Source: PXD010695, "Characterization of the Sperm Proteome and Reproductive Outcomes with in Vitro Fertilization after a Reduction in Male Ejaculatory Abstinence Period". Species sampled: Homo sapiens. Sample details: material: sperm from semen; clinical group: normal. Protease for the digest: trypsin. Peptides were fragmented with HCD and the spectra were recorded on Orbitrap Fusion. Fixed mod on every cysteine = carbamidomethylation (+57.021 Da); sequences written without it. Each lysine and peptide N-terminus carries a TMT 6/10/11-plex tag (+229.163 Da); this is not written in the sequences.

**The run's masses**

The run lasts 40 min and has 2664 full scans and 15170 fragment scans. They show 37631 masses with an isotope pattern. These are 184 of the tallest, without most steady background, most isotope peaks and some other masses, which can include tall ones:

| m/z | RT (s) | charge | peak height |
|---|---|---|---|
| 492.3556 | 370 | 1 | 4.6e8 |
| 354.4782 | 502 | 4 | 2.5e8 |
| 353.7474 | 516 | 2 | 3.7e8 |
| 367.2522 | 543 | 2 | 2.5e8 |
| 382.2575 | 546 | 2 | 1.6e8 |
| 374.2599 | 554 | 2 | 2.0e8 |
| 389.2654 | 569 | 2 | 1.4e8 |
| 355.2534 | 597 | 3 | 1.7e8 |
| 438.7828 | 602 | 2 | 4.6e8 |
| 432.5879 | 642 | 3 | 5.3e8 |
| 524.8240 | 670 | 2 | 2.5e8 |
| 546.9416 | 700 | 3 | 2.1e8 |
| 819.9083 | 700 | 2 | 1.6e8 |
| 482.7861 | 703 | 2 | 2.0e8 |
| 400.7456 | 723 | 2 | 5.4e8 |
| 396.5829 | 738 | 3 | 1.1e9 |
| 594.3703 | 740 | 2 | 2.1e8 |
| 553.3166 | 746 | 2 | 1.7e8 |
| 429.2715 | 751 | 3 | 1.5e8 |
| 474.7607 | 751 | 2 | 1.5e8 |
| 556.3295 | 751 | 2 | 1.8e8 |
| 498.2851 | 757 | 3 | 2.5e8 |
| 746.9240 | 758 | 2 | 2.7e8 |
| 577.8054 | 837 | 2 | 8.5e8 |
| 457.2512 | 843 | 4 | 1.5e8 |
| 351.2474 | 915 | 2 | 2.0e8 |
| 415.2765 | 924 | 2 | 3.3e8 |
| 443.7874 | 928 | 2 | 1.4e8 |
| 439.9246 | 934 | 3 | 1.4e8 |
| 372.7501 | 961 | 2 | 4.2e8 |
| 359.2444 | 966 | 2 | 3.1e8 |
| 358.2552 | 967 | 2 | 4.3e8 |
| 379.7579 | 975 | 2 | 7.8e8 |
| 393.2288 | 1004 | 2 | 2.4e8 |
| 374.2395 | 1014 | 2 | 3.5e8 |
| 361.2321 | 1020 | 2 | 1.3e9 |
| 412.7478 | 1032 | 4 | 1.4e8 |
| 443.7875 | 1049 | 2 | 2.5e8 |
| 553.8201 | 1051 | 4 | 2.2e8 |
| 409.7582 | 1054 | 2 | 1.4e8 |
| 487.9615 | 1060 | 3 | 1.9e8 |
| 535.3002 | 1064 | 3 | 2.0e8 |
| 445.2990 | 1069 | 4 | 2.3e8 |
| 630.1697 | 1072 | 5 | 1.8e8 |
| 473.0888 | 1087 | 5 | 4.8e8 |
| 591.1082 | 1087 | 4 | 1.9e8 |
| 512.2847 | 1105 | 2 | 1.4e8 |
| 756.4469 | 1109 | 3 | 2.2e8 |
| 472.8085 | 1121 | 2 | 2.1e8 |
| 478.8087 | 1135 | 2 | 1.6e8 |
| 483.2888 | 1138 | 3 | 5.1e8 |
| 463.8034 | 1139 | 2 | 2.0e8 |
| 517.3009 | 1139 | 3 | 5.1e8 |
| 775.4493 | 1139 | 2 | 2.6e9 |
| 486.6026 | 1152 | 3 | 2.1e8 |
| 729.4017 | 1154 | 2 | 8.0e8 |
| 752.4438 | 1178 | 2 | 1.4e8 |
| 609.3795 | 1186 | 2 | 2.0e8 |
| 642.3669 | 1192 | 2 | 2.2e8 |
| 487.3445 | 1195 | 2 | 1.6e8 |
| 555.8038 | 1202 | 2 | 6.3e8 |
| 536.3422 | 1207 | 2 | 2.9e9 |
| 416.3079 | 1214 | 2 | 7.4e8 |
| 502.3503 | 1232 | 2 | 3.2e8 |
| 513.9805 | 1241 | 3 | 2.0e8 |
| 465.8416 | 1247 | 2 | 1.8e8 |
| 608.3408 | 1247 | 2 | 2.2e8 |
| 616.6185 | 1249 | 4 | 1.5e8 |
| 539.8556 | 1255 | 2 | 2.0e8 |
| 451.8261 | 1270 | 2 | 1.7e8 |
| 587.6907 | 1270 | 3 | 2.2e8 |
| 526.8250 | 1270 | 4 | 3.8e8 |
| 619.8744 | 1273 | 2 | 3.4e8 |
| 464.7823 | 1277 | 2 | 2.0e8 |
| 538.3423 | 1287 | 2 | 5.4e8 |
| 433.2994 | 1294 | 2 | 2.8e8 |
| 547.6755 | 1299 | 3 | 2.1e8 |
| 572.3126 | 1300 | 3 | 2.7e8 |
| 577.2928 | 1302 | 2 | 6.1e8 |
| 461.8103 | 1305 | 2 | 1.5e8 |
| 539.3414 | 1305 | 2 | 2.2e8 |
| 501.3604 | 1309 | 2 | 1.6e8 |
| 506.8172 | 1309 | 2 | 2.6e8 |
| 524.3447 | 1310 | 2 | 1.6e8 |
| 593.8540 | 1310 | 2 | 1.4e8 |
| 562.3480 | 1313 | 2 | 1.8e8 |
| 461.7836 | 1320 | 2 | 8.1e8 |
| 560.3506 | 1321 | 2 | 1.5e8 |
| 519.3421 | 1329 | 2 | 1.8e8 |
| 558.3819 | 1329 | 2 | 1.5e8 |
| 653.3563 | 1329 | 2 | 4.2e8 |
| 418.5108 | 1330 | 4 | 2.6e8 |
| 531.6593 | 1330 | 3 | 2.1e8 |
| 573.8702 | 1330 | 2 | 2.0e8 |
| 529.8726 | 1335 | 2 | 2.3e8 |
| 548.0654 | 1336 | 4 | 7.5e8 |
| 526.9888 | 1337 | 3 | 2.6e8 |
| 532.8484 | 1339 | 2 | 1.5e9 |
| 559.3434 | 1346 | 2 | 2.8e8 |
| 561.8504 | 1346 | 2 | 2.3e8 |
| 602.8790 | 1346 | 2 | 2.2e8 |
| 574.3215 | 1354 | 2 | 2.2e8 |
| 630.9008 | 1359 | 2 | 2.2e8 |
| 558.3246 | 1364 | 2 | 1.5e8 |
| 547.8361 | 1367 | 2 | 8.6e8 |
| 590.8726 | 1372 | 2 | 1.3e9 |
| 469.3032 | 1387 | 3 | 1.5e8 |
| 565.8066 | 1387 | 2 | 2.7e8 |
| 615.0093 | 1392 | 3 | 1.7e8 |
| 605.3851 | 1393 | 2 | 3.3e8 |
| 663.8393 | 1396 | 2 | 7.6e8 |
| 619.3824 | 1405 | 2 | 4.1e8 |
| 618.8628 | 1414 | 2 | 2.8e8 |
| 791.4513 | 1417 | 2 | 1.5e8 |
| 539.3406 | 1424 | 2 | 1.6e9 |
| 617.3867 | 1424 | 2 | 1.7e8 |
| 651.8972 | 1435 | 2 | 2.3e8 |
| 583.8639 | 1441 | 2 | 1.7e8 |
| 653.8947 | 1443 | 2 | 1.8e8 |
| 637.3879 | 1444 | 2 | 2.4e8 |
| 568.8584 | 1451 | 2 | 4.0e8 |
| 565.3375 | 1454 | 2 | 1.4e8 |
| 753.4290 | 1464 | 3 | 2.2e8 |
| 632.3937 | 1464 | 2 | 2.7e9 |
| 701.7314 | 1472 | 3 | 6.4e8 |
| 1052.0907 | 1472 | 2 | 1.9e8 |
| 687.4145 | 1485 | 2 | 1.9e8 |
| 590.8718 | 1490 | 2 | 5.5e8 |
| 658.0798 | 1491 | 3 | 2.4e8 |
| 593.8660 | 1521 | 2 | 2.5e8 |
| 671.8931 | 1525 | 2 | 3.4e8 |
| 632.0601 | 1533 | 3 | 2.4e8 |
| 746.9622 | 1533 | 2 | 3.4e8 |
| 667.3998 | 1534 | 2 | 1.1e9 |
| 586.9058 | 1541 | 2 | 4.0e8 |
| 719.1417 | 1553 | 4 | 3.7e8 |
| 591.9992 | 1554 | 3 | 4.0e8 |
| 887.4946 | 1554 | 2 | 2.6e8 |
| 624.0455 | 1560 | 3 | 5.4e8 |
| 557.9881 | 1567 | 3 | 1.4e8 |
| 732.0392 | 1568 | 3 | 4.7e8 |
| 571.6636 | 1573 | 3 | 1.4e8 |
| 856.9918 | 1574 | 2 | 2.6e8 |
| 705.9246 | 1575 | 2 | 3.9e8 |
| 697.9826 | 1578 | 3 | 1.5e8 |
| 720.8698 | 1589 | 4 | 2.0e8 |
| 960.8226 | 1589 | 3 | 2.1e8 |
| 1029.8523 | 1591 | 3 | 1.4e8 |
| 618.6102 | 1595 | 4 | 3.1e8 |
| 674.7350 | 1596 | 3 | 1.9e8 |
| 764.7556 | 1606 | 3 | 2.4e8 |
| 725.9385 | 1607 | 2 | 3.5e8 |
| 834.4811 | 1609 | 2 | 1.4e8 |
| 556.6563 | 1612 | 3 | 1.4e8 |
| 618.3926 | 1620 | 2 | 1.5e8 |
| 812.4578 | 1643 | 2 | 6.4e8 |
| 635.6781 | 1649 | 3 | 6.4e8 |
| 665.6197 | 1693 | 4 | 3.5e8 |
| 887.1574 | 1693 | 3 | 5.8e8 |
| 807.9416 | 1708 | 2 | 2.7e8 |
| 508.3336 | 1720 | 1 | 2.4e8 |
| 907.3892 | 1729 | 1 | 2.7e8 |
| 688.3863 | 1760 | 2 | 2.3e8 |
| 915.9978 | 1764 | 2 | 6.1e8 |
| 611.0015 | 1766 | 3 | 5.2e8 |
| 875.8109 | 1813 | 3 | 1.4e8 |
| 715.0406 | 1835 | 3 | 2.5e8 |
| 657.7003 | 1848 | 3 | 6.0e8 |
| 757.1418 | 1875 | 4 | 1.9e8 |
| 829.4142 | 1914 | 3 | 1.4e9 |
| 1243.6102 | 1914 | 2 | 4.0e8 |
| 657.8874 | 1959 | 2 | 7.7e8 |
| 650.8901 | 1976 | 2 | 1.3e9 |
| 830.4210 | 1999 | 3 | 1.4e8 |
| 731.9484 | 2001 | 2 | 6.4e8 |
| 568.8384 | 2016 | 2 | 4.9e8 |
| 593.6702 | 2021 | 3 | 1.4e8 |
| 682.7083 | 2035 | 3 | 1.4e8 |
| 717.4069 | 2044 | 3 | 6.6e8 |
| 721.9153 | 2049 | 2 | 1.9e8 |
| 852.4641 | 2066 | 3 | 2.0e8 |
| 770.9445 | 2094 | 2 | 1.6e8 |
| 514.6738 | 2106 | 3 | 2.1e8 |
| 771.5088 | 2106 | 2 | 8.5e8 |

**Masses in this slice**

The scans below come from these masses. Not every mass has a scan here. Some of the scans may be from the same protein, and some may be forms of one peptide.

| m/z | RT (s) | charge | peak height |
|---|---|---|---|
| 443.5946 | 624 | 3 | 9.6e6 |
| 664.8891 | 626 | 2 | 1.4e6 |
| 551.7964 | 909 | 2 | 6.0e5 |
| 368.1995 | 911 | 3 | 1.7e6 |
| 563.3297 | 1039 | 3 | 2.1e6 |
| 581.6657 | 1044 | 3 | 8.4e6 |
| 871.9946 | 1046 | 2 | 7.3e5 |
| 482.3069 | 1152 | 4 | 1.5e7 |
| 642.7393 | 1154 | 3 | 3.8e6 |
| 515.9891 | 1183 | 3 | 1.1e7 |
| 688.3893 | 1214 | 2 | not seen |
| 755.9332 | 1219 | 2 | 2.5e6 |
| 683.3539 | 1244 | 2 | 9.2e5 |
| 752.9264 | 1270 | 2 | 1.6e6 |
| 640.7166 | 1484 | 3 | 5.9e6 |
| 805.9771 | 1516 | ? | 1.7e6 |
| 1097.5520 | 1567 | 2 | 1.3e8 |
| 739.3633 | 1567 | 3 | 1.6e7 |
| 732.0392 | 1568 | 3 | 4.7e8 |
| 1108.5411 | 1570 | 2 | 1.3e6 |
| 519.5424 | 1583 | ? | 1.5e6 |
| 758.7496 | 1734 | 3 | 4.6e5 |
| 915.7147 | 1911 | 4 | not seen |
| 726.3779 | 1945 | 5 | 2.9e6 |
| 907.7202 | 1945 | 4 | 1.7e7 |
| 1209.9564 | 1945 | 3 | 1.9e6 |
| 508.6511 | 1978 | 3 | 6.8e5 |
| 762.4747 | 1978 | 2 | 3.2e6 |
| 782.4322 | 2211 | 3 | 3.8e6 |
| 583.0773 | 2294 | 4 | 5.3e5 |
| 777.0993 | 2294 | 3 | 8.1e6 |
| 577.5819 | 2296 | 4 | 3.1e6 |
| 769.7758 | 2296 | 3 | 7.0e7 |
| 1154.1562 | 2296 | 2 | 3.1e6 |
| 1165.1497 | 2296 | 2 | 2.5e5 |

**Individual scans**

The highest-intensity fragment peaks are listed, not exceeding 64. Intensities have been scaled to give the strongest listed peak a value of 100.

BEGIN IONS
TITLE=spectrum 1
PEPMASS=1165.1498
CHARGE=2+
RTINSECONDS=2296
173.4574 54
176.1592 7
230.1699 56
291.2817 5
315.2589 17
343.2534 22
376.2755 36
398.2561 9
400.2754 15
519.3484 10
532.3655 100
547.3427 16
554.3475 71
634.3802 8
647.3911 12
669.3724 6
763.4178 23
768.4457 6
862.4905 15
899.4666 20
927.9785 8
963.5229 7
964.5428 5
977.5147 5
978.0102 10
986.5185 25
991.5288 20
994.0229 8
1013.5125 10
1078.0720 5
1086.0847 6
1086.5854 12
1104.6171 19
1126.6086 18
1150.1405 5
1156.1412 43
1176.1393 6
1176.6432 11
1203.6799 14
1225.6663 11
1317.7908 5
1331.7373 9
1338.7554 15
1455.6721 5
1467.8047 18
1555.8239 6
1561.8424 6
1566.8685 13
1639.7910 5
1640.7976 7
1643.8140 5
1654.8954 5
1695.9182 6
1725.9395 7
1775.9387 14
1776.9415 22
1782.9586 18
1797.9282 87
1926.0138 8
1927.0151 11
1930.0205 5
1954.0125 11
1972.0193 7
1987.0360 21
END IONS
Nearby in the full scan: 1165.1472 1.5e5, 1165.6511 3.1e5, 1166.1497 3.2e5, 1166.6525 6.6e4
Best match: LGFSEVELVQMVVDGVK, carrying a sodium ion in place of a proton (+21.982 Da) at an undetermined site (good, 90%)
Matched peaks: 230.1699 is cleaved tag, 315.2589 is a1, 343.2534 is b1, 376.2755 is y1, 400.2754 is b2, 519.3484 is a3, 532.3655 is y3, 547.3427 is b3, 634.3802 is b4, 669.3724 is y4, 763.4178 is b5, 768.4457 is y5, 862.4905 is b6, 991.5288 is b7, 994.0229 is y16++, 1104.6171 is b8, 1126.6086 is y8, 1156.1412 is p-H2O++, 1203.6799 is b9, 1225.6663 is y9, 1331.7373 is b10, 1338.7554 is y10, 1467.8047 is y11, 1561.8424 is b12, 1566.8685 is y12, 1695.9182 is y13, 1782.9586 is y14, 1797.9282 is b14, 1926.0138 is a16, 1927.0151 is a16 iso1, 1930.0205 is y15, 1954.0125 is b16, 1987.0360 is y16

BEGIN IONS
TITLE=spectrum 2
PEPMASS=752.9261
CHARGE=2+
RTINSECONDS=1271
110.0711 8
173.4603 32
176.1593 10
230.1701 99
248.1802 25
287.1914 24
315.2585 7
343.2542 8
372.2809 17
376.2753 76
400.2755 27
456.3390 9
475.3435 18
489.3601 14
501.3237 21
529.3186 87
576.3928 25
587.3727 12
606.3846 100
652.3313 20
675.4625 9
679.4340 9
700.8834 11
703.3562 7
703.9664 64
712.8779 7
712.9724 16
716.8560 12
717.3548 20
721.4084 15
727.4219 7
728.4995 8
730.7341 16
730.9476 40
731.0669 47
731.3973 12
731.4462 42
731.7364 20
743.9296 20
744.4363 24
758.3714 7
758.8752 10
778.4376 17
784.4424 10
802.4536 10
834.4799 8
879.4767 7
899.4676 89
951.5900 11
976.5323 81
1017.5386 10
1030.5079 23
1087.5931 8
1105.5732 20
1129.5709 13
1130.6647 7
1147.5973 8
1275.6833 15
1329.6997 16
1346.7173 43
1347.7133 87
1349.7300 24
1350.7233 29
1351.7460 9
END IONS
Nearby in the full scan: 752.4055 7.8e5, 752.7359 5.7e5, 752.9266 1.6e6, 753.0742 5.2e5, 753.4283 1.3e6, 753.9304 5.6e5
Best match: GIEPTGN[Deamidated]MVK (firm, 99%)
Matched peaks: 230.1701 is cleaved tag, 287.1914 is b1, 372.2809 is a2, 376.2753 is y1, 400.2755 is b2, 475.3435 is y2, 501.3237 is a3, 529.3186 is b3, 606.3846 is y3, 721.4084 is y4, 727.4219 is b5, 778.4376 is y5, 784.4424 is b6, 879.4767 is y6, 899.4676 is b7, 976.5323 is y7, 1030.5079 is b8, 1105.5732 is y8, 1129.5709 is b9

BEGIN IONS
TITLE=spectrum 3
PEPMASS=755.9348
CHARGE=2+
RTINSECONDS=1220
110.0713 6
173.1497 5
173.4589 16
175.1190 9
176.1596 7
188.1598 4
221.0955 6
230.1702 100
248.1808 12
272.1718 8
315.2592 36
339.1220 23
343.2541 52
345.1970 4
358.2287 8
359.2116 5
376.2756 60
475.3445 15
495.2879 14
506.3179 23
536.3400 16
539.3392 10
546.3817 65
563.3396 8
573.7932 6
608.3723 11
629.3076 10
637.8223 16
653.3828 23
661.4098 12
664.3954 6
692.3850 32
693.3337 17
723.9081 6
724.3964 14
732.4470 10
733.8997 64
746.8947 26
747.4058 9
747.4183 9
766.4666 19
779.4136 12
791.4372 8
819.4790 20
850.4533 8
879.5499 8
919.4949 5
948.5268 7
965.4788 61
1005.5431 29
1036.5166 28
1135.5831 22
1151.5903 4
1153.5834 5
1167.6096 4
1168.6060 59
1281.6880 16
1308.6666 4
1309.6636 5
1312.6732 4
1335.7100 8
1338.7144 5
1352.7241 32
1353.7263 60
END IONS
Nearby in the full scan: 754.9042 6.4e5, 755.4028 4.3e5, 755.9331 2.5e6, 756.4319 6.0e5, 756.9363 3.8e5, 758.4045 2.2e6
Best match: IYGESADAVK (good, 90%)
Matched peaks: 230.1702 is cleaved tag, 315.2592 is a1, 343.2541 is b1, 376.2756 is y1, 475.3445 is y2, 506.3179 is b2, 546.3817 is y3, 563.3396 is b3, 661.4098 is y4, 692.3850 is b4, 732.4470 is y5, 747.4183 is p-NH3++, 779.4136 is b5, 819.4790 is y6, 850.4533 is b6, 948.5268 is y7, 965.4788 is b7, 1005.5431 is y8, 1036.5166 is b8, 1135.5831 is b9, 1168.6060 is y9

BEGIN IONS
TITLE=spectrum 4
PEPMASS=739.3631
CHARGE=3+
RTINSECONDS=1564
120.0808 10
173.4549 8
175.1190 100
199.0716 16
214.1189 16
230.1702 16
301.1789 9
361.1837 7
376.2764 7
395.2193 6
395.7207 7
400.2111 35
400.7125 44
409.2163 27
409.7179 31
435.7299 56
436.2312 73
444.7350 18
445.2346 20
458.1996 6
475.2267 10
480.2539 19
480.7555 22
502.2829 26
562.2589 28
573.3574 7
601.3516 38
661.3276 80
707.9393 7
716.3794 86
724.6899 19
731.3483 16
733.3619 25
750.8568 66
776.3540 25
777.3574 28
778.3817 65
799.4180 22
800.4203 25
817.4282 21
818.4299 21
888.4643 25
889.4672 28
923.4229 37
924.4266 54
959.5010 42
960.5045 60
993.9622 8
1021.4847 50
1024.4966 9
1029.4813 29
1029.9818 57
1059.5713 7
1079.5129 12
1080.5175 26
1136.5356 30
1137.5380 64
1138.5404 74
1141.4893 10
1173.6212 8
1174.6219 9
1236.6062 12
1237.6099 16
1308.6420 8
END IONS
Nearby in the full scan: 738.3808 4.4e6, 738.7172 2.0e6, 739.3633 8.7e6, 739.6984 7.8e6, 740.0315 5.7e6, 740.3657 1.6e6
Best match: unassigned

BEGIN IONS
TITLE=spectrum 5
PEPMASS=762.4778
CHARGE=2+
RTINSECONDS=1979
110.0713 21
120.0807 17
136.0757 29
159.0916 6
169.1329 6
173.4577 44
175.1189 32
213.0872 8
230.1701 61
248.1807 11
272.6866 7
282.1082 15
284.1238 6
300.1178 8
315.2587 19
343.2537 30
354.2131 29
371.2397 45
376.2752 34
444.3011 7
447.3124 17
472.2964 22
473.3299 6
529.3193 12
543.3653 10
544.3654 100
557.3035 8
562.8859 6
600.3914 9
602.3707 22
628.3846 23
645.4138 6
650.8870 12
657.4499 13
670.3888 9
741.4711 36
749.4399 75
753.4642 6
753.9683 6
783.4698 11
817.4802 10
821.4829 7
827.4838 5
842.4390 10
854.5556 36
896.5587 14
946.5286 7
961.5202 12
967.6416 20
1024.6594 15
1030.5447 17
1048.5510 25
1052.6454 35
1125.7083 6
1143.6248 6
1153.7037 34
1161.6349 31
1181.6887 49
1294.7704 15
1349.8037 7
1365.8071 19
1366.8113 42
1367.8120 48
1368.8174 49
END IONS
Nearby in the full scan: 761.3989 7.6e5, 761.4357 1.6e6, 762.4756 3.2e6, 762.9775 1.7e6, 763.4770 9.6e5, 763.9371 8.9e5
Best match: IEGVLLLGEPVR (good, 90%)
Matched peaks: 175.1189 is y1, 230.1701 is cleaved tag, 284.1238 is int. GEP, 315.2587 is a1, 343.2537 is b1, 354.2131 is y3-NH3, 371.2397 is y3, 444.3011 is a2, 472.2964 is b2, 529.3193 is b3, 557.3035 is y5, 600.3914 is a4, 628.3846 is b4, 670.3888 is y6, 741.4711 is b5, 753.4642 is p-H2O++, 753.9683 is p-H2O++ iso1, 783.4698 is y7, 854.5556 is b6, 896.5587 is y8, 967.6416 is b7, 1024.6594 is b8, 1052.6454 is y10, 1125.7083 is a9, 1153.7037 is b9, 1181.6887 is y11

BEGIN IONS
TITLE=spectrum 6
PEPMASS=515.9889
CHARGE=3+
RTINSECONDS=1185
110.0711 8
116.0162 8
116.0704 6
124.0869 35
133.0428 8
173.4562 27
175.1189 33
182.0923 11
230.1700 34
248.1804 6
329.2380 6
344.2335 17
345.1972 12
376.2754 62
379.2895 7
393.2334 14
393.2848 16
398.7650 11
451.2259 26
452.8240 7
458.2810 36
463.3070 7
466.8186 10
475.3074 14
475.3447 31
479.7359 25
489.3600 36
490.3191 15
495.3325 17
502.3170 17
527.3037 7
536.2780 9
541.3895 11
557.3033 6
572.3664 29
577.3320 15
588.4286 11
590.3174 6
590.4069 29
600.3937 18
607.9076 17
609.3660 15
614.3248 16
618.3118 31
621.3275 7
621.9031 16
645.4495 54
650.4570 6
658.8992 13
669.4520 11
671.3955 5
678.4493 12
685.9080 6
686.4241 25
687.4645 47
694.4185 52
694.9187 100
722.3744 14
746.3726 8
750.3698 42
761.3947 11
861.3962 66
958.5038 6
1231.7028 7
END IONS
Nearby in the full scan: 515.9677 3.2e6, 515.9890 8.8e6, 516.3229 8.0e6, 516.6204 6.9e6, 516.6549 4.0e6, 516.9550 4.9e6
Best match: VKVFGPGVER (firm, 99%)
Matched peaks: 175.1189 is y1, 230.1700 is cleaved tag, 329.2380 is b1, 393.2848 is b3++, 466.8186 is b4++, 495.3325 is b5++, 557.3033 is y5, 572.3664 is b7++, 609.3660 is y9++, 614.3248 is y6, 621.9031 is b8++, 686.4241 is b9++, 761.3947 is y7

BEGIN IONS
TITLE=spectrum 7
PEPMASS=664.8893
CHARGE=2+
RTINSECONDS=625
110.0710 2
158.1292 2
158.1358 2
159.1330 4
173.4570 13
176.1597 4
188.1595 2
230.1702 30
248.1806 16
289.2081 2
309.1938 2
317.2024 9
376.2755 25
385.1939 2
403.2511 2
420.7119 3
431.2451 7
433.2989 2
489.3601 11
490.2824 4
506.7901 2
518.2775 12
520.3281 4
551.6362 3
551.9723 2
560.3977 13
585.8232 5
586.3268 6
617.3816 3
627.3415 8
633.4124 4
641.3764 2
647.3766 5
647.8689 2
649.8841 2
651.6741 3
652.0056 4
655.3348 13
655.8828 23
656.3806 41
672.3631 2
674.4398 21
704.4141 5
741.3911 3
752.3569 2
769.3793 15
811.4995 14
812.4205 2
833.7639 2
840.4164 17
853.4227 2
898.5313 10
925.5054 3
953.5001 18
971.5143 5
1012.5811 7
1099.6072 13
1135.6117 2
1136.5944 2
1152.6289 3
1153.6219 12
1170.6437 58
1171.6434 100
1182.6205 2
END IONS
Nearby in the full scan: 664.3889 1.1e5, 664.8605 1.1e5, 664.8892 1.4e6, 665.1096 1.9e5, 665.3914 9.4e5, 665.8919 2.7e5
Best match: SNSHNALK (firm, 99%)
Matched peaks: 110.0710 is Imm-H, 230.1702 is cleaved tag, 289.2081 is a1, 317.2024 is b1, 376.2755 is y1, 385.1939 is b5++, 403.2511 is a2, 420.7119 is b6++, 431.2451 is b2, 489.3601 is y2, 490.2824 is a3, 506.7901 is y7++, 518.2775 is b3, 560.3977 is y3, 627.3415 is a4, 655.3348 is b4, 655.8828 is p-H2O++, 656.3806 is p-NH3++, 674.4398 is y4, 752.3569 is b5-NH3, 769.3793 is b5, 811.4995 is y5, 812.4205 is a6, 840.4164 is b6, 898.5313 is y6, 925.5054 is a7, 953.5001 is b7, 1012.5811 is y7

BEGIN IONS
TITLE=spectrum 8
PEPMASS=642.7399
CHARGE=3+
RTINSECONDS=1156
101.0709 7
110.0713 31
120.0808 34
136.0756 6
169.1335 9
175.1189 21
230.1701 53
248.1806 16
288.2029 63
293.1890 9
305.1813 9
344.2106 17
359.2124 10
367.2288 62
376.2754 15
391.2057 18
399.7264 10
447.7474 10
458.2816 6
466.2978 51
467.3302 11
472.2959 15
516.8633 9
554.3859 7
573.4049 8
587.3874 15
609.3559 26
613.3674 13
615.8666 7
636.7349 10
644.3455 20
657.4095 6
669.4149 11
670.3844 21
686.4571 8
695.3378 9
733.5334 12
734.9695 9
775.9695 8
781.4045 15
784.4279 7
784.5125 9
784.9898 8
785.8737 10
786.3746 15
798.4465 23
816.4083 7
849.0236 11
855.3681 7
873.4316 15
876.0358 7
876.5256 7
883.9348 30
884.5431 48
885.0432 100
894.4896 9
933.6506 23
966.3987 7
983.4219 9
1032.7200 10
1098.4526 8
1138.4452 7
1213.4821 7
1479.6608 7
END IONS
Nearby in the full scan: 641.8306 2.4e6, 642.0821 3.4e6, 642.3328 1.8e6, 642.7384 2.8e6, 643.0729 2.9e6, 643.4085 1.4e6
Best match: EVGEHLVSIKK (firm, 99%)
Matched peaks: 110.0713 is Imm-H, 230.1701 is cleaved tag, 359.2124 is b1, 376.2754 is y1, 391.2057 is b5++, 447.7474 is b6++, 458.2816 is b2, 467.3302 is y4++, 516.8633 is y5++, 573.4049 is y6++, 636.7349 is p-H2O+++, 644.3455 is b4, 733.5334 is y2, 734.9695 is y9++, 775.9695 is b10++, 781.4045 is b5, 894.4896 is b6, 933.6506 is y4, 1032.7200 is y5

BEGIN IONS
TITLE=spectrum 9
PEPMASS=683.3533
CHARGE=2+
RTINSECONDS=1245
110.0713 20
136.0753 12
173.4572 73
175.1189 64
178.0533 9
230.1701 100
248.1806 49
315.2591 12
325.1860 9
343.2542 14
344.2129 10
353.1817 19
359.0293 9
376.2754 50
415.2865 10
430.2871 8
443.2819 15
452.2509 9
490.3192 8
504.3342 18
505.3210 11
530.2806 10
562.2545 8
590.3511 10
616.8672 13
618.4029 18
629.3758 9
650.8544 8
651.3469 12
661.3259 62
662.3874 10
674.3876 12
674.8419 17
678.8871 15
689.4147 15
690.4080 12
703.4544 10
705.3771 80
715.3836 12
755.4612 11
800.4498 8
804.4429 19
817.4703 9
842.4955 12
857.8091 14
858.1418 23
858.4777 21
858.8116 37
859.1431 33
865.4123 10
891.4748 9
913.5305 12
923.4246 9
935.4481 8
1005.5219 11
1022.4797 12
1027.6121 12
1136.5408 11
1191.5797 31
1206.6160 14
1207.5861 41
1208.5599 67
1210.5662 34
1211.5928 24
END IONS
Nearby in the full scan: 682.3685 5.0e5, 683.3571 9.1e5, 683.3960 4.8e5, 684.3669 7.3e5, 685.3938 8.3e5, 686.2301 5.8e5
Best match: GGVFDVSNADR (firm, 99%)
Matched peaks: 175.1189 is y1, 230.1701 is cleaved tag, 344.2129 is b2, 415.2865 is a3, 443.2819 is b3, 562.2545 is y5, 590.3511 is b4, 661.3259 is y6, 674.8419 is p-NH3++, 705.3771 is b5, 804.4429 is b6, 891.4748 is b7, 923.4246 is y8, 1005.5219 is b8, 1022.4797 is y9, 1191.5797 is b10

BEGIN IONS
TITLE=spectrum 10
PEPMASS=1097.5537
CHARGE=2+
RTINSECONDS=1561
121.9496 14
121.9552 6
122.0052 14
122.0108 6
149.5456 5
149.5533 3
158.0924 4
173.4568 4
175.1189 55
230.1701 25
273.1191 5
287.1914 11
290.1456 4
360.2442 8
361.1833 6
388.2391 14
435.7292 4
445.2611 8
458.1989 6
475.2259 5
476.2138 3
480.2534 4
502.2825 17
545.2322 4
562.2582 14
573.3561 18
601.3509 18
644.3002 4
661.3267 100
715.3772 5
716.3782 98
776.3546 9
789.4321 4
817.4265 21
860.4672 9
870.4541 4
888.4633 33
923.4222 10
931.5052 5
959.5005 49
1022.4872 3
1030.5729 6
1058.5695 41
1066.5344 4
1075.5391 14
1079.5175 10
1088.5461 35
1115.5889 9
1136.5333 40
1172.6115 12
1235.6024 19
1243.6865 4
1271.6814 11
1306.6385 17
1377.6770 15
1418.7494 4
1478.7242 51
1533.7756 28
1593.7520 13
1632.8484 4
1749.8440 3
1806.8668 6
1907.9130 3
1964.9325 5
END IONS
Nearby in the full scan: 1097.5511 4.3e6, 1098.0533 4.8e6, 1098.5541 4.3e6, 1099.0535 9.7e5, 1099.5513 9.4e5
Against scan 9, this peptide measures about 828.40 Da heavier. The peaks in common include scan 9's y1, y5, y6, y8 and y9. Shifted by that mass: scan 9's b2 to 1172.6115 (b12 here), b3 to 1271.6814 (b13 here), b4 to 1418.7494 (b14 here), b5 to 1533.7756 (b15 here), b6 to 1632.8484 (b16 here).
Best match: GTGGVDTAAVGGVFDVSNADR (firm, 99%)
Matched peaks: 158.0924 is y1-NH3, 175.1189 is y1, 230.1701 is cleaved tag, 273.1191 is y2-NH3, 287.1914 is b1, 290.1456 is y2, 360.2442 is a2, 361.1833 is y3, 388.2391 is b2, 445.2611 is b3, 458.1989 is y4-NH3, 475.2259 is y4, 502.2825 is b4, 545.2322 is y5-NH3, 562.2582 is y5, 573.3561 is a5, 601.3509 is b5, 644.3002 is y6-NH3, 661.3267 is y6, 716.3782 is b6, 776.3546 is y7, 789.4321 is a7, 817.4265 is b7, 860.4672 is a8, 870.4541 is b8-H2O, 888.4633 is b8, 923.4222 is y8, 931.5052 is a9, 959.5005 is b9, 1022.4872 is y9, 1030.5729 is a10, 1058.5695 is b10, 1079.5175 is y10, 1088.5461 is p-H2O++, 1115.5889 is b11, 1136.5333 is y11, 1172.6115 is b12, 1235.6024 is y12, 1243.6865 is a13, 1271.6814 is b13, 1306.6385 is y13, 1377.6770 is y14, 1418.7494 is b14, 1478.7242 is y15, 1533.7756 is b15, 1593.7520 is y16, 1632.8484 is b16, 1749.8440 is y18, 1806.8668 is y19, 1907.9130 is y20

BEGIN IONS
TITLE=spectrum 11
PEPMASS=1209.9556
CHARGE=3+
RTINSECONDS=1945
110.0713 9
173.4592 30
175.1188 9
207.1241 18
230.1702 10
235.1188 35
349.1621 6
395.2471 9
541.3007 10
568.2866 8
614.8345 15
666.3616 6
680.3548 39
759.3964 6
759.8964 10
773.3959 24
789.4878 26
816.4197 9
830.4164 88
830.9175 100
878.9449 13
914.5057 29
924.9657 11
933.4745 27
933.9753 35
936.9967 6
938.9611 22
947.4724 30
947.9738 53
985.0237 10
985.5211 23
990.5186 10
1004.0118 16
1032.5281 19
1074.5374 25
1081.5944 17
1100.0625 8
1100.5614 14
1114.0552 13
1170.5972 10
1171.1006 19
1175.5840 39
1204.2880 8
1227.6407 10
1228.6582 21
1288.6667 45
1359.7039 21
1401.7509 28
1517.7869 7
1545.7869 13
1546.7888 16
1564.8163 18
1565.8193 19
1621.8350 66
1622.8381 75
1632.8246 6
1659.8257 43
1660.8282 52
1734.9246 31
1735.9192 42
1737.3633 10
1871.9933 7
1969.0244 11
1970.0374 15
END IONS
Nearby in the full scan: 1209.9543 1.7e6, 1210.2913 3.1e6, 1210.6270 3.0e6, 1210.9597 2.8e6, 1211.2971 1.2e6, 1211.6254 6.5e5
Best match: SKDYEFMWNPHLGYILTCPSNLGTGLR (firm, 99%)
Matched peaks: 110.0713 is Imm-H, 175.1188 is y1, 207.1241 is int. PH-CO, 230.1702 is cleaved tag, 235.1188 is int. PH, 349.1621 is int. NPH, 395.2471 is b3++, 541.3007 is b5++, 568.2866 is int. PHLGY, 614.8345 is b6++, 680.3548 is b7++, 773.3959 is b8++, 789.4878 is b3, 830.4164 is b9++, 830.9175 is b9++ iso1, 878.9449 is b10++, 914.5057 is y9, 938.9611 is b11-NH3++, 947.4724 is b11++, 947.9738 is b11++ iso1, 985.0237 is y18++, 1004.0118 is b12++, 1032.5281 is b13++, 1074.5374 is y10, 1081.5944 is b5, 1114.0552 is b14++, 1170.5972 is b15++, 1171.1006 is b15++ iso1, 1175.5840 is y11, 1204.2880 is p-NH3+++, 1228.6582 is b6, 1288.6667 is y12, 1359.7039 is b7, 1401.7509 is y13, 1517.7869 is a8, 1545.7869 is b8, 1546.7888 is b8 iso1, 1564.8163 is y14, 1565.8193 is y14 iso1, 1621.8350 is y15, 1622.8381 is y15 iso1, 1659.8257 is b9, 1660.8282 is b9 iso1, 1734.9246 is y16, 1735.9192 is y16 iso1, 1871.9933 is y17, 1969.0244 is y18, 1970.0374 is y18 iso1

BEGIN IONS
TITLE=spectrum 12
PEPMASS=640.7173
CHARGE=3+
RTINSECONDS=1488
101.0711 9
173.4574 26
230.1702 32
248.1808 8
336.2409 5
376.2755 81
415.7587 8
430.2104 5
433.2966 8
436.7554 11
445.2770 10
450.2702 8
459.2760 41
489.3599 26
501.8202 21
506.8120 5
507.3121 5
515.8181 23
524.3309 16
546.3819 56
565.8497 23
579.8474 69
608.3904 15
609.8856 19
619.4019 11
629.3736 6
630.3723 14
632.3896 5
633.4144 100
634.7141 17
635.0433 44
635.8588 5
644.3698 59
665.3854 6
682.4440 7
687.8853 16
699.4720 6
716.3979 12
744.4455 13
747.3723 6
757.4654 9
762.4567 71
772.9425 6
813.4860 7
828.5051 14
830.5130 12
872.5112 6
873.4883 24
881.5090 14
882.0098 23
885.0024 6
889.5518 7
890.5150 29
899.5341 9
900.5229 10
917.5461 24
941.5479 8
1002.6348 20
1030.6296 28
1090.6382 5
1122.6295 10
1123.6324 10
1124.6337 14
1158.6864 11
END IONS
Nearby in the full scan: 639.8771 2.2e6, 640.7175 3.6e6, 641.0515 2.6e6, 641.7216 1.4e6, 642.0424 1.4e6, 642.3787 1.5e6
Best match: RLTVMSLQESGLK (firm, 99%)
Matched peaks: 101.0711 is Imm-Q, 230.1702 is cleaved tag, 376.2755 is y1, 415.7587 is b5++, 436.7554 is y6-H2O++, 450.2702 is b6-H2O++, 459.2760 is b6++, 489.3599 is y2, 506.8120 is b7-H2O++, 507.3121 is b7-H2O++ iso1, 515.8181 is b7++, 546.3819 is y3, 579.8474 is b8++, 633.4144 is y4, 634.7141 is p-H2O+++, 635.0433 is p-NH3+++, 635.8588 is b9-NH3++, 644.3698 is b9++, 682.4440 is b4-NH3, 687.8853 is b10++, 699.4720 is b4, 716.3979 is b11++, 744.4455 is y5-H2O, 762.4567 is y5, 772.9425 is b12++, 813.4860 is b5-NH3, 830.5130 is b5, 872.5112 is y6-H2O, 873.4883 is y6-NH3, 889.5518 is a6, 890.5150 is y6, 899.5341 is b6-H2O, 900.5229 is b6-NH3, 917.5461 is b6, 1002.6348 is a7, 1030.6296 is b7, 1090.6382 is y8, 1158.6864 is b8

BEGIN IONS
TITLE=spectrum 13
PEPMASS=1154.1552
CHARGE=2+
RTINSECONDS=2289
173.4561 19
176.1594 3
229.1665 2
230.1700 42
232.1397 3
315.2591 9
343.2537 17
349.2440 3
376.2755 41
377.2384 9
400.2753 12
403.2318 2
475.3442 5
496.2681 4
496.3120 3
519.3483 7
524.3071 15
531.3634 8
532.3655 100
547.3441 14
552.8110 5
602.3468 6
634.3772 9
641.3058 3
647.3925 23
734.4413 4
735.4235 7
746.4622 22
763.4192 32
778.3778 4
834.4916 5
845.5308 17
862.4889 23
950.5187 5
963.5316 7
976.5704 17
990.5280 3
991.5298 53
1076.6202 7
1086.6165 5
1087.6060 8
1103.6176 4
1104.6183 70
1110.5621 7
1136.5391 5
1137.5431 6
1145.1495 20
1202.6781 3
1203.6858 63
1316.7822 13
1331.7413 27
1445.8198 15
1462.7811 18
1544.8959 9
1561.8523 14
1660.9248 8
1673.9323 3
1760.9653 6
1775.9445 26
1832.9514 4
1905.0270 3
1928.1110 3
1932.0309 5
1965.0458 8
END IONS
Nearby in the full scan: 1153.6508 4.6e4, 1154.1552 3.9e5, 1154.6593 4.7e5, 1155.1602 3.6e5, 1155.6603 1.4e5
Compared with scan 1, the neutral mass is about 21.99 Da lighter. Recurring here: scan 1's b6, b7, b8, b9, b10, b12, y1 and y3. Shifted by that mass: that scan's b14 to 1775.9445, b16 to 1932.0309, y4 to 647.3925, y5 to 746.4622, y10 to 1316.7822.
Best match: LGFSEVELVQMVVDGVK (firm, 99%)
Matched peaks: 230.1700 is cleaved tag, 315.2591 is a1, 343.2537 is b1, 376.2755 is y1, 400.2753 is b2, 475.3442 is y2, 519.3483 is a3, 532.3655 is y3, 547.3441 is b3, 552.8110 is y8++, 602.3468 is y9++, 634.3772 is b4, 647.3925 is y4, 735.4235 is a5, 746.4622 is y5, 763.4192 is b5, 834.4916 is a6, 845.5308 is y6, 862.4889 is b6, 963.5316 is a7, 976.5704 is y7, 991.5298 is b7, 1076.6202 is a8, 1087.6060 is y8-NH3, 1104.6183 is b8, 1145.1495 is p-H2O++, 1203.6858 is b9, 1316.7822 is y10, 1331.7413 is b10, 1445.8198 is y11, 1462.7811 is b11, 1544.8959 is y12, 1561.8523 is b12, 1660.9248 is b13, 1673.9323 is y13, 1760.9653 is y14, 1775.9445 is b14, 1832.9514 is b15, 1932.0309 is b16, 1965.0458 is y16

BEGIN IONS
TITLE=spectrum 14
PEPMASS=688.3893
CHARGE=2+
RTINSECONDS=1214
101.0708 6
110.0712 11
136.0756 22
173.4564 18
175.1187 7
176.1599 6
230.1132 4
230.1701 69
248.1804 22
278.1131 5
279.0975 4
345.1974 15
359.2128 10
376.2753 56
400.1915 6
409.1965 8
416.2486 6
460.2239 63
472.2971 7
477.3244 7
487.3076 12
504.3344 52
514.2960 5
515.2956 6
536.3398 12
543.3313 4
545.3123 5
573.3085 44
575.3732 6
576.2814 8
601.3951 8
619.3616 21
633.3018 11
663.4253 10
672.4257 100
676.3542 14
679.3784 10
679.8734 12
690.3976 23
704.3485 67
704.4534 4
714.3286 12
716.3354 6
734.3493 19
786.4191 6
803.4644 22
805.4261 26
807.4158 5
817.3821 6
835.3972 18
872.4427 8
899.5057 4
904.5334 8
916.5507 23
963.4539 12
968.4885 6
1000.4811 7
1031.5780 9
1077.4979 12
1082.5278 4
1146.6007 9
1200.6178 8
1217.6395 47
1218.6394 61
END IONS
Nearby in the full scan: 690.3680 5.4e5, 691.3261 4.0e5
Best match: DDLMPAQK (firm, 99%)
Matched peaks: 101.0708 is Imm-Q, 230.1701 is cleaved tag, 345.1974 is b1, 376.2753 is y1, 460.2239 is b2, 487.3076 is y2-NH3, 504.3344 is y2, 545.3123 is a3, 573.3085 is b3, 575.3732 is y3, 672.4257 is y4, 676.3542 is a4, 679.3784 is p-H2O++, 679.8734 is p-NH3++, 704.3485 is b4, 803.4644 is y5, 872.4427 is b6, 916.5507 is y6, 1031.5780 is y7

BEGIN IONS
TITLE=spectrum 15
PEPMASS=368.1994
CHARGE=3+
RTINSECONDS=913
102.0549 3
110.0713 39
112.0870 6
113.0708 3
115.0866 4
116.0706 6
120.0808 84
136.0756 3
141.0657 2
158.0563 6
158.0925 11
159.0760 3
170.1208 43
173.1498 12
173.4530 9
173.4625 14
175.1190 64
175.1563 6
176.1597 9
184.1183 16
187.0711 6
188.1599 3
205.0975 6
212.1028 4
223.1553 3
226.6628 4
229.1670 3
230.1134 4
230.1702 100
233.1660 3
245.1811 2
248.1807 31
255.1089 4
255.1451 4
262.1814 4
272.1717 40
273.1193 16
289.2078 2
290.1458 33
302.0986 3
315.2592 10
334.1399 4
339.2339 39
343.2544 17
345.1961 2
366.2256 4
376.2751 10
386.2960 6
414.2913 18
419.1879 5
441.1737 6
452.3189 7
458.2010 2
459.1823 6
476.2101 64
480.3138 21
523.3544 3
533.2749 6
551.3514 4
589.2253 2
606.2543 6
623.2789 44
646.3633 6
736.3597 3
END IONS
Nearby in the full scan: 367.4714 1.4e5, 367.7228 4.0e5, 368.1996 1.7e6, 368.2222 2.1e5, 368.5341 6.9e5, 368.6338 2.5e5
Best match: HIFGEDR (firm, 99%)
Matched peaks: 102.0549 is Imm-E, 110.0713 is Imm-H, 112.0870 is Imm-R-NH3, 120.0808 is Imm-F, 158.0925 is y1-NH3, 159.0760 is int. GE-CO, 175.1190 is y1, 184.1183 is b1++, 187.0711 is int. GE, 205.0975 is int. FG, 230.1702 is cleaved tag, 273.1193 is y2-NH3, 290.1458 is y2, 302.0986 is int. GED, 334.1399 is int. FGE, 339.2339 is a1, 419.1879 is y3, 452.3189 is a2, 458.2010 is y4-H2O, 459.1823 is y4-NH3, 476.2101 is y4, 480.3138 is b2, 606.2543 is y5-NH3, 623.2789 is y5, 736.3597 is y6

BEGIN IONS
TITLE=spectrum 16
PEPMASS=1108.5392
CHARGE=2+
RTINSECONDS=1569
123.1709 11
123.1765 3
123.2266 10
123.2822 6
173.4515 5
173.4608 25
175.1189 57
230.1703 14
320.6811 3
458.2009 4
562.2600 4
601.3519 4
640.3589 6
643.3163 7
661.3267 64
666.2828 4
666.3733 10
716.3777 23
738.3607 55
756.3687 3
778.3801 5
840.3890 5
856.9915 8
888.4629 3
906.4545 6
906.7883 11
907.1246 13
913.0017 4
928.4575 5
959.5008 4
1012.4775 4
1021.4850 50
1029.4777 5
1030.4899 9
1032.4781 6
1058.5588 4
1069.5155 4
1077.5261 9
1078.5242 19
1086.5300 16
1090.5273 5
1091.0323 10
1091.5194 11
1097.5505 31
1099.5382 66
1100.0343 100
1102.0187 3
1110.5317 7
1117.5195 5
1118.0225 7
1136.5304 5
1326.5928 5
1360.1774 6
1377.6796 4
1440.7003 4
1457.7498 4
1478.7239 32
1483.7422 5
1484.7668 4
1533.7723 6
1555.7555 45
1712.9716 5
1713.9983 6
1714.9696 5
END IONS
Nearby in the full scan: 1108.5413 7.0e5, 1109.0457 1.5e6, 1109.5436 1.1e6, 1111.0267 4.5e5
Best match: GTGGVDTAAVGGVFDVSNADR with a sodium ion in place of a proton (+21.982 Da); the site is not settled (tentative, 40%)
Matched peaks: 175.1189 is y1, 230.1703 is cleaved tag, 458.2009 is y4-NH3, 562.2600 is y5, 601.3519 is b5, 643.3163 is y6-H2O, 661.3267 is y6, 716.3777 is b6, 888.4629 is b8, 959.5008 is b9, 1058.5588 is b10, 1099.5382 is p-H2O++, 1100.0343 is p-NH3++, 1555.7555 is b15

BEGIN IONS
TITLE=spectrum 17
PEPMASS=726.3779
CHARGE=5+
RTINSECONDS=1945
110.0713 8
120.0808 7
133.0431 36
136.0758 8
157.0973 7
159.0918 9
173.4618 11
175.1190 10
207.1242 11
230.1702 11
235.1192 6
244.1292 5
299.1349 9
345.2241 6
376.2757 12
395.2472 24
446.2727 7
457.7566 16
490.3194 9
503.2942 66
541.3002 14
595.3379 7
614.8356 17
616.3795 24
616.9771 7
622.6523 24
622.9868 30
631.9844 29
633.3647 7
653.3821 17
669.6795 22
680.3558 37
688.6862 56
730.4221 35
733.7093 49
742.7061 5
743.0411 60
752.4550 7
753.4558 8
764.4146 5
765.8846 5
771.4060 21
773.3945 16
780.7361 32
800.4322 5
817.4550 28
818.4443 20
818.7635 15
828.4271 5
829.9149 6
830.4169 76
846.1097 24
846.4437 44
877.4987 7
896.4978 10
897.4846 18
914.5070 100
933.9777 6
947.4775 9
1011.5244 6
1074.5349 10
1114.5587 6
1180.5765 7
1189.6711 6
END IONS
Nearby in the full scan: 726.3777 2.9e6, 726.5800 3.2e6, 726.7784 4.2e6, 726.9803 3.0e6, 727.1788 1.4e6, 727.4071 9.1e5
Same neutral mass as scan 11, in a different charge state and at about the same time. The peaks in common include that scan's b6++, b7++, b8++, b9++, b11++, y1, y9 and y10.
Best match: SKDYEFMWNPHLGYILTCPSNLGTGLR (firm, 99%)
Matched peaks: 110.0713 is Imm-H, 120.0808 is Imm-F, 133.0431 is Imm-C(cam), 136.0758 is Imm-Y, 159.0918 is Imm-W, 175.1190 is y1, 207.1242 is int. PH-CO, 230.1702 is cleaved tag, 235.1192 is int. PH, 299.1349 is int. PSN, 345.2241 is y3, 395.2472 is b3++, 446.2727 is y4, 457.7566 is y9++, 503.2942 is y5, 541.3002 is b5++, 614.8356 is b6++, 616.3795 is y6, 631.9844 is b11+++, 669.6795 is b12+++, 680.3558 is b7++, 688.6862 is b13+++, 730.4221 is y7, 743.0411 is b14+++, 773.3945 is b8++, 780.7361 is b15+++, 800.4322 is y8-NH3, 817.4550 is y8, 830.4169 is b9++, 896.4978 is y9-H2O, 897.4846 is y9-NH3, 914.5070 is y9, 947.4775 is b11++, 1074.5349 is y10

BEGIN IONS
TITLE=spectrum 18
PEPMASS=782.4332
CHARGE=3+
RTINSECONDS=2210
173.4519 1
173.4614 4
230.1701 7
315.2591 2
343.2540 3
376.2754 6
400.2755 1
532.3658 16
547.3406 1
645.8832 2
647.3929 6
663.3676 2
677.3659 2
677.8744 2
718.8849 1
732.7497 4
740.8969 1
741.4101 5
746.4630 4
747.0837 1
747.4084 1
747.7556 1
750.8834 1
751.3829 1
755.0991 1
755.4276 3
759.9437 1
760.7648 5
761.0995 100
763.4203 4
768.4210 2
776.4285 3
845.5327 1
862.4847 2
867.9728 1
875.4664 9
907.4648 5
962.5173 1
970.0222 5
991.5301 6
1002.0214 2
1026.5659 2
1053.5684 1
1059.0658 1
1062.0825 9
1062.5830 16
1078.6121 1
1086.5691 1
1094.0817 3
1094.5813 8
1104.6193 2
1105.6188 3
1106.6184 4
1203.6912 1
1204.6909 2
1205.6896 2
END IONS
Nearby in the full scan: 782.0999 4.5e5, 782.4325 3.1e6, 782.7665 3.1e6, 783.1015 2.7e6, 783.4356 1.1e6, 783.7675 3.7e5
Best match: no peptide assigned

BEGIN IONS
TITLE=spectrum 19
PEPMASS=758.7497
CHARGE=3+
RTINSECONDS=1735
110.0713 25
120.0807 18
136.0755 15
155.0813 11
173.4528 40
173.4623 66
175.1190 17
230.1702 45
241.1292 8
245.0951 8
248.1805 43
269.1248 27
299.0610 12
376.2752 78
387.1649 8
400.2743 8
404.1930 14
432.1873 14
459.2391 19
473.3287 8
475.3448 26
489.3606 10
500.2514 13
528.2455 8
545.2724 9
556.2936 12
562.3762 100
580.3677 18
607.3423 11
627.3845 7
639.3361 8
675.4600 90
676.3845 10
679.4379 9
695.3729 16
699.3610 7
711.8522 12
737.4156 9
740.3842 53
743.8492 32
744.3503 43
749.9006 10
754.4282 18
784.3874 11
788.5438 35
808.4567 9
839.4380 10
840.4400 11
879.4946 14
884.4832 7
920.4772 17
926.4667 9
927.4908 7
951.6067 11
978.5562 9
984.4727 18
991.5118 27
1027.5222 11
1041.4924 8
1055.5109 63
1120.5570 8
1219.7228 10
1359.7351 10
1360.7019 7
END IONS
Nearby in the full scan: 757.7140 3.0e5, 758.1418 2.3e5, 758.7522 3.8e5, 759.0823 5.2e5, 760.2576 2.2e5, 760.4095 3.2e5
Best match: VM[Oxidation]YTPM[Oxidation]APGNYLISVK (firm, 99%)
Matched peaks: 136.0755 is Imm-Y, 230.1702 is cleaved tag, 269.1248 is int. PGN, 376.2752 is y1, 432.1873 is int. PGNY, 475.3448 is y2, 545.2724 is int. PGNYL, 562.3762 is y3, 639.3361 is b3, 675.4600 is y4, 676.3845 is b4-CH4SO, 737.4156 is p-CH4SO+++, 740.3842 is b4, 788.5438 is y5, 920.4772 is b6-CH4SO, 951.6067 is y6, 984.4727 is b6, 991.5118 is b7-CH4SO, 1055.5109 is b7, 1219.7228 is y9

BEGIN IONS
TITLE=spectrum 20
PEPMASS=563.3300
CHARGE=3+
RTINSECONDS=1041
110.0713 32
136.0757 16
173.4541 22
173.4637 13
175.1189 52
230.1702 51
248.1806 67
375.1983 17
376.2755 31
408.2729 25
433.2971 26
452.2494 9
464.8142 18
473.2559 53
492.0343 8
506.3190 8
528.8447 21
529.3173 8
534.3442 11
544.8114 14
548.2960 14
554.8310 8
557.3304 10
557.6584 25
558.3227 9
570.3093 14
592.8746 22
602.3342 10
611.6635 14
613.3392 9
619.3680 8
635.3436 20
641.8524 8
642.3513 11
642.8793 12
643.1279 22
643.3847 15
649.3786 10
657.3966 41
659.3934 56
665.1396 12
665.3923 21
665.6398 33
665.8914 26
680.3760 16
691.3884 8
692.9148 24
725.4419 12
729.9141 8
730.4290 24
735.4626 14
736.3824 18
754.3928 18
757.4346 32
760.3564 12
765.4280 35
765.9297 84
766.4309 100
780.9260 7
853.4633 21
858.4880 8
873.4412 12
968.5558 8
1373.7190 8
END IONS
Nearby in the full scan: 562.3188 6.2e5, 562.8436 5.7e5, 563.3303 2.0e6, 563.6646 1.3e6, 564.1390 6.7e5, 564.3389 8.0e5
Best match: VKELQQEAER (firm, 99%)
Matched peaks: 175.1189 is y1, 230.1702 is cleaved tag, 375.1983 is y3, 408.2729 is b3++, 464.8142 is b4++, 528.8447 is b5++, 557.3304 is p-H2O+++, 557.6584 is p-NH3+++, 592.8746 is b6++, 657.3966 is b7++, 680.3760 is y9++, 692.9148 is b8++, 757.4346 is b9++, 760.3564 is y6, 873.4412 is y7

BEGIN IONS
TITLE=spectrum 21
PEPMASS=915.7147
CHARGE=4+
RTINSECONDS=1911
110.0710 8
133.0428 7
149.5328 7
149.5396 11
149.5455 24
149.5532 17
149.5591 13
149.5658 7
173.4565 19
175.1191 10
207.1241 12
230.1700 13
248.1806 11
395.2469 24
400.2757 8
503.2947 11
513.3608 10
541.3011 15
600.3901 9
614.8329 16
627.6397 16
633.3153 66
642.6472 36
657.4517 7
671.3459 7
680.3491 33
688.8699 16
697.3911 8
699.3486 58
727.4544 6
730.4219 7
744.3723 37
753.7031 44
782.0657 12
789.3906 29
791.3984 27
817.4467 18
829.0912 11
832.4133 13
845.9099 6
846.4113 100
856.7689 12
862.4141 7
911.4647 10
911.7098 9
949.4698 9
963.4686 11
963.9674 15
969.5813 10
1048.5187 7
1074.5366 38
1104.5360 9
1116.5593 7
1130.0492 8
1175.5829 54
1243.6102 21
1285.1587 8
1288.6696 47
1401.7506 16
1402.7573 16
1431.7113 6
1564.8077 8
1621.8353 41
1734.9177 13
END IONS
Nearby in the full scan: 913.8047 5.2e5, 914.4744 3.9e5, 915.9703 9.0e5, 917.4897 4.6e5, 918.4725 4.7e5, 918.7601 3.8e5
Compared with scan 17, this peptide measures about 31.98 Da heavier. Recurring here: scan 17's b5++, b6++, b7++, y1, y5, y7, y8 and y10. Shifted by that mass, divided by the ion's charge: that scan's b8++ to 789.3906, b9++ to 846.4113, b11++ to 963.4686, b11+++ to 642.6472, b13+++ to 699.3486.
Best match: SKDYEFMW[Dioxidation]NPHLGYILTCPSNLGTGLR (good, 85%)
Matched peaks: 110.0710 is Imm-H, 133.0428 is Imm-C(cam), 175.1191 is y1, 230.1700 is cleaved tag, 395.2469 is b3++, 503.2947 is y5, 541.3011 is b5++, 614.8329 is b6++, 642.6472 is b11+++, 671.3459 is b7-H2O++, 680.3491 is b7++, 699.3486 is b13+++, 730.4219 is y7, 753.7031 is b14+++, 789.3906 is b8++, 791.3984 is b15+++, 817.4467 is y8, 829.0912 is b16+++, 846.4113 is b9++, 911.4647 is p-NH3++++, 911.7098 is p-NH3++++ iso1, 963.4686 is b11++, 963.9674 is b11++ iso1, 1048.5187 is b13++, 1074.5366 is y10, 1130.0492 is b14++, 1175.5829 is y11, 1288.6696 is y12, 1401.7506 is y13, 1402.7573 is y13 iso1, 1564.8077 is y14, 1621.8353 is y15, 1734.9177 is y16

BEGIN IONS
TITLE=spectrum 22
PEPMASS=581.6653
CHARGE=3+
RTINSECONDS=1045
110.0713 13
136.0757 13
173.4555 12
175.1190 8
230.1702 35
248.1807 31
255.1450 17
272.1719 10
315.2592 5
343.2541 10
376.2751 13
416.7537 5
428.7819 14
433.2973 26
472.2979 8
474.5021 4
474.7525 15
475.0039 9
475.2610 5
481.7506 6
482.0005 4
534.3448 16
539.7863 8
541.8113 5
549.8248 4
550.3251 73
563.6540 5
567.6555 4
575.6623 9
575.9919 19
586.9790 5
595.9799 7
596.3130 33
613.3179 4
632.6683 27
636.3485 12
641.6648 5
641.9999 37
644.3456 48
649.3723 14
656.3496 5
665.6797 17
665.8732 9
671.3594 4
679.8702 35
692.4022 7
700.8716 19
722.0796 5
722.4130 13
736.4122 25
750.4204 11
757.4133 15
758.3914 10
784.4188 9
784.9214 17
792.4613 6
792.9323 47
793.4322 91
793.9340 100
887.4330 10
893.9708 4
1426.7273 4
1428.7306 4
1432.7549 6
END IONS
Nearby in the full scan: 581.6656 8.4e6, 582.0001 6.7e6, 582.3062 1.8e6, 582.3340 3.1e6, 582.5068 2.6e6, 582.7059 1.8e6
Best match: IEGDNENKLPR (firm, 99%)
Matched peaks: 175.1190 is y1, 230.1702 is cleaved tag, 255.1450 is y2-NH3, 272.1719 is y2, 315.2592 is a1, 343.2541 is b1, 428.7819 is y5++, 472.2979 is b2, 541.8113 is y7-NH3++, 550.3251 is y7++, 575.6623 is p-H2O+++, 575.9919 is p-NH3+++, 636.3485 is y9++, 644.3456 is b4, 671.3594 is b8-NH3++, 679.8702 is b8++, 700.8716 is y10++, 736.4122 is b9++, 758.3914 is b5, 887.4330 is b6

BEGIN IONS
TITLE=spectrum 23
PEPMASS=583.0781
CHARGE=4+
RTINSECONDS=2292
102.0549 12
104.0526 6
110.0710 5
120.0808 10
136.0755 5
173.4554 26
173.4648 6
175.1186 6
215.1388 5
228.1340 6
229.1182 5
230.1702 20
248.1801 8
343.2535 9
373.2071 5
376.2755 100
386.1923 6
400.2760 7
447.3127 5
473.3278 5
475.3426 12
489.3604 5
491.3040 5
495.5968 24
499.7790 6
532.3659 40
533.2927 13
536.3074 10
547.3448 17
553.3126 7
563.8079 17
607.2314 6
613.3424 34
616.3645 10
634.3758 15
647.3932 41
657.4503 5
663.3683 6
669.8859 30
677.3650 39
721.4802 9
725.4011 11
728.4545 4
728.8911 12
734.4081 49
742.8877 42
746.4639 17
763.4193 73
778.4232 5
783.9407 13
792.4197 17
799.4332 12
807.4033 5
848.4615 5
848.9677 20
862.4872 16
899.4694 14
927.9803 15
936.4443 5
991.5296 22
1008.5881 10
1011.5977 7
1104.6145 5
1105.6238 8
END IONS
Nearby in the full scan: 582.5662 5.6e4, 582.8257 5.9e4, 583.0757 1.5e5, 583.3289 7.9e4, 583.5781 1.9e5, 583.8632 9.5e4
Best match: no reliable match

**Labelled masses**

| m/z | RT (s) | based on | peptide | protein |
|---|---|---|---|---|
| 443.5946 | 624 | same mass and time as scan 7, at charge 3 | SNSHNALK | CKB |
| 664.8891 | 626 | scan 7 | SNSHNALK | CKB |
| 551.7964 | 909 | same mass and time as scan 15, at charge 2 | HIFGEDR | OFD1 |
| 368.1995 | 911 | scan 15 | HIFGEDR | OFD1 |
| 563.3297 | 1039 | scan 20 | VKELQQEAER | OFD1 |
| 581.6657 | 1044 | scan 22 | IEGDNENKLPR | FXR1 |
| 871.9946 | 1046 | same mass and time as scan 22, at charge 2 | IEGDNENKLPR | FXR1 |
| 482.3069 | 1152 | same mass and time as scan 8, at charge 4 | EVGEHLVSIKK | FLNB |
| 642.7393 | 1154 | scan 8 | EVGEHLVSIKK | FLNB |
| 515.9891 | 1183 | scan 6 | VKVFGPGVER | FLNB |
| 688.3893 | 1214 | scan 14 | DDLMPAQK | CKB |
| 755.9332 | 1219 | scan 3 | IYGESADAVK | FXR1 |
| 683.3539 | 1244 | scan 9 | GGVFDVSNADR | CKB |
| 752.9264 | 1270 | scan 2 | GIEPTGN[Deamidated]MVK | FLNB (or a close relative) |
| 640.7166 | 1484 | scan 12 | RLTVMSLQESGLK | FLNB |
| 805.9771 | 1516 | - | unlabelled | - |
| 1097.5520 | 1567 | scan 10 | GTGGVDTAAVGGVFDVSNADR | CKB |
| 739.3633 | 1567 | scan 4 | unlabelled | - |
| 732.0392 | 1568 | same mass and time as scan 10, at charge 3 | GTGGVDTAAVGGVFDVSNADR | CKB |
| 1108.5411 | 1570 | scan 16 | GTGGVDTAAVGGVFDVSNADR plus a sodium ion in place of a proton (+21.982 Da), site not determined (only a guess) | CKB, if the peptide is right |
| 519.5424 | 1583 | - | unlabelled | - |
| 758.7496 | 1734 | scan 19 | VM[Oxidation]YTPM[Oxidation]APGNYLISVK | FLNB |
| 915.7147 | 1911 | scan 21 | SKDYEFMW[Dioxidation]NPHLGYILTCPSNLGTGLR | CKB |
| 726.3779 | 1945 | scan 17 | SKDYEFMWNPHLGYILTCPSNLGTGLR | CKB |
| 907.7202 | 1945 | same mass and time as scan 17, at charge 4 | SKDYEFMWNPHLGYILTCPSNLGTGLR | CKB |
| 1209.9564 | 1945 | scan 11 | SKDYEFMWNPHLGYILTCPSNLGTGLR | CKB |
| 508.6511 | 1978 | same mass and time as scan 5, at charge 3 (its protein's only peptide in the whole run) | IEGVLLLGEPVR | HDHD5 (rests on one peptide) |
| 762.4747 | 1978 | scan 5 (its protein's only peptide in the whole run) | IEGVLLLGEPVR | HDHD5 (rests on one peptide) |
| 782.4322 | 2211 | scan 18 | unlabelled | - |
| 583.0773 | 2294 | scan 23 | unlabelled | - |
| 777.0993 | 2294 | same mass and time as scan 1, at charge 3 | LGFSEVELVQMVVDGVK with a sodium ion in place of a proton (+21.982 Da) (unlocalised) | CKB |
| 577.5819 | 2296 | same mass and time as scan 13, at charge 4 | LGFSEVELVQMVVDGVK | CKB |
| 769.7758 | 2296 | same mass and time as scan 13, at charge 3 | LGFSEVELVQMVVDGVK | CKB |
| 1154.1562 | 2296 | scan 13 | LGFSEVELVQMVVDGVK | CKB |
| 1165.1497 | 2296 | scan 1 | LGFSEVELVQMVVDGVK plus a sodium ion in place of a proton (+21.982 Da), site not determined | CKB |

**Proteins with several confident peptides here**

- Scans 1, 7, 9, 10, 11, 13, 14, 17 and 21: 6 peptides of Creatine kinase B-type (CKB, P12277). These scans cover residues 4-11, 266-292, 321-358 and 374-381 of its 381 residues. Scan 16 may belong here too.
- Scans 2, 6, 8, 12 and 19: 5 peptides of Filamin-B (FLNB, O75369). These scans cover residues 263-272, 745-754, 1970-1980, 2289-2301 and 2440-2455 of its 2602 residues. 1 of the peptides could also come from a close relative.
- Scans 3 and 22: 2 peptides of RNA-binding protein FXR1 (FXR1, P51114). These scans cover residues 264-273 and 318-328 of its 621 residues.
- Scans 15 and 20: 2 peptides of Centriole and centriolar satellite protein OFD1 (OFD1, O75665). These scans cover residues 635-644 and 690-696 of its 1012 residues.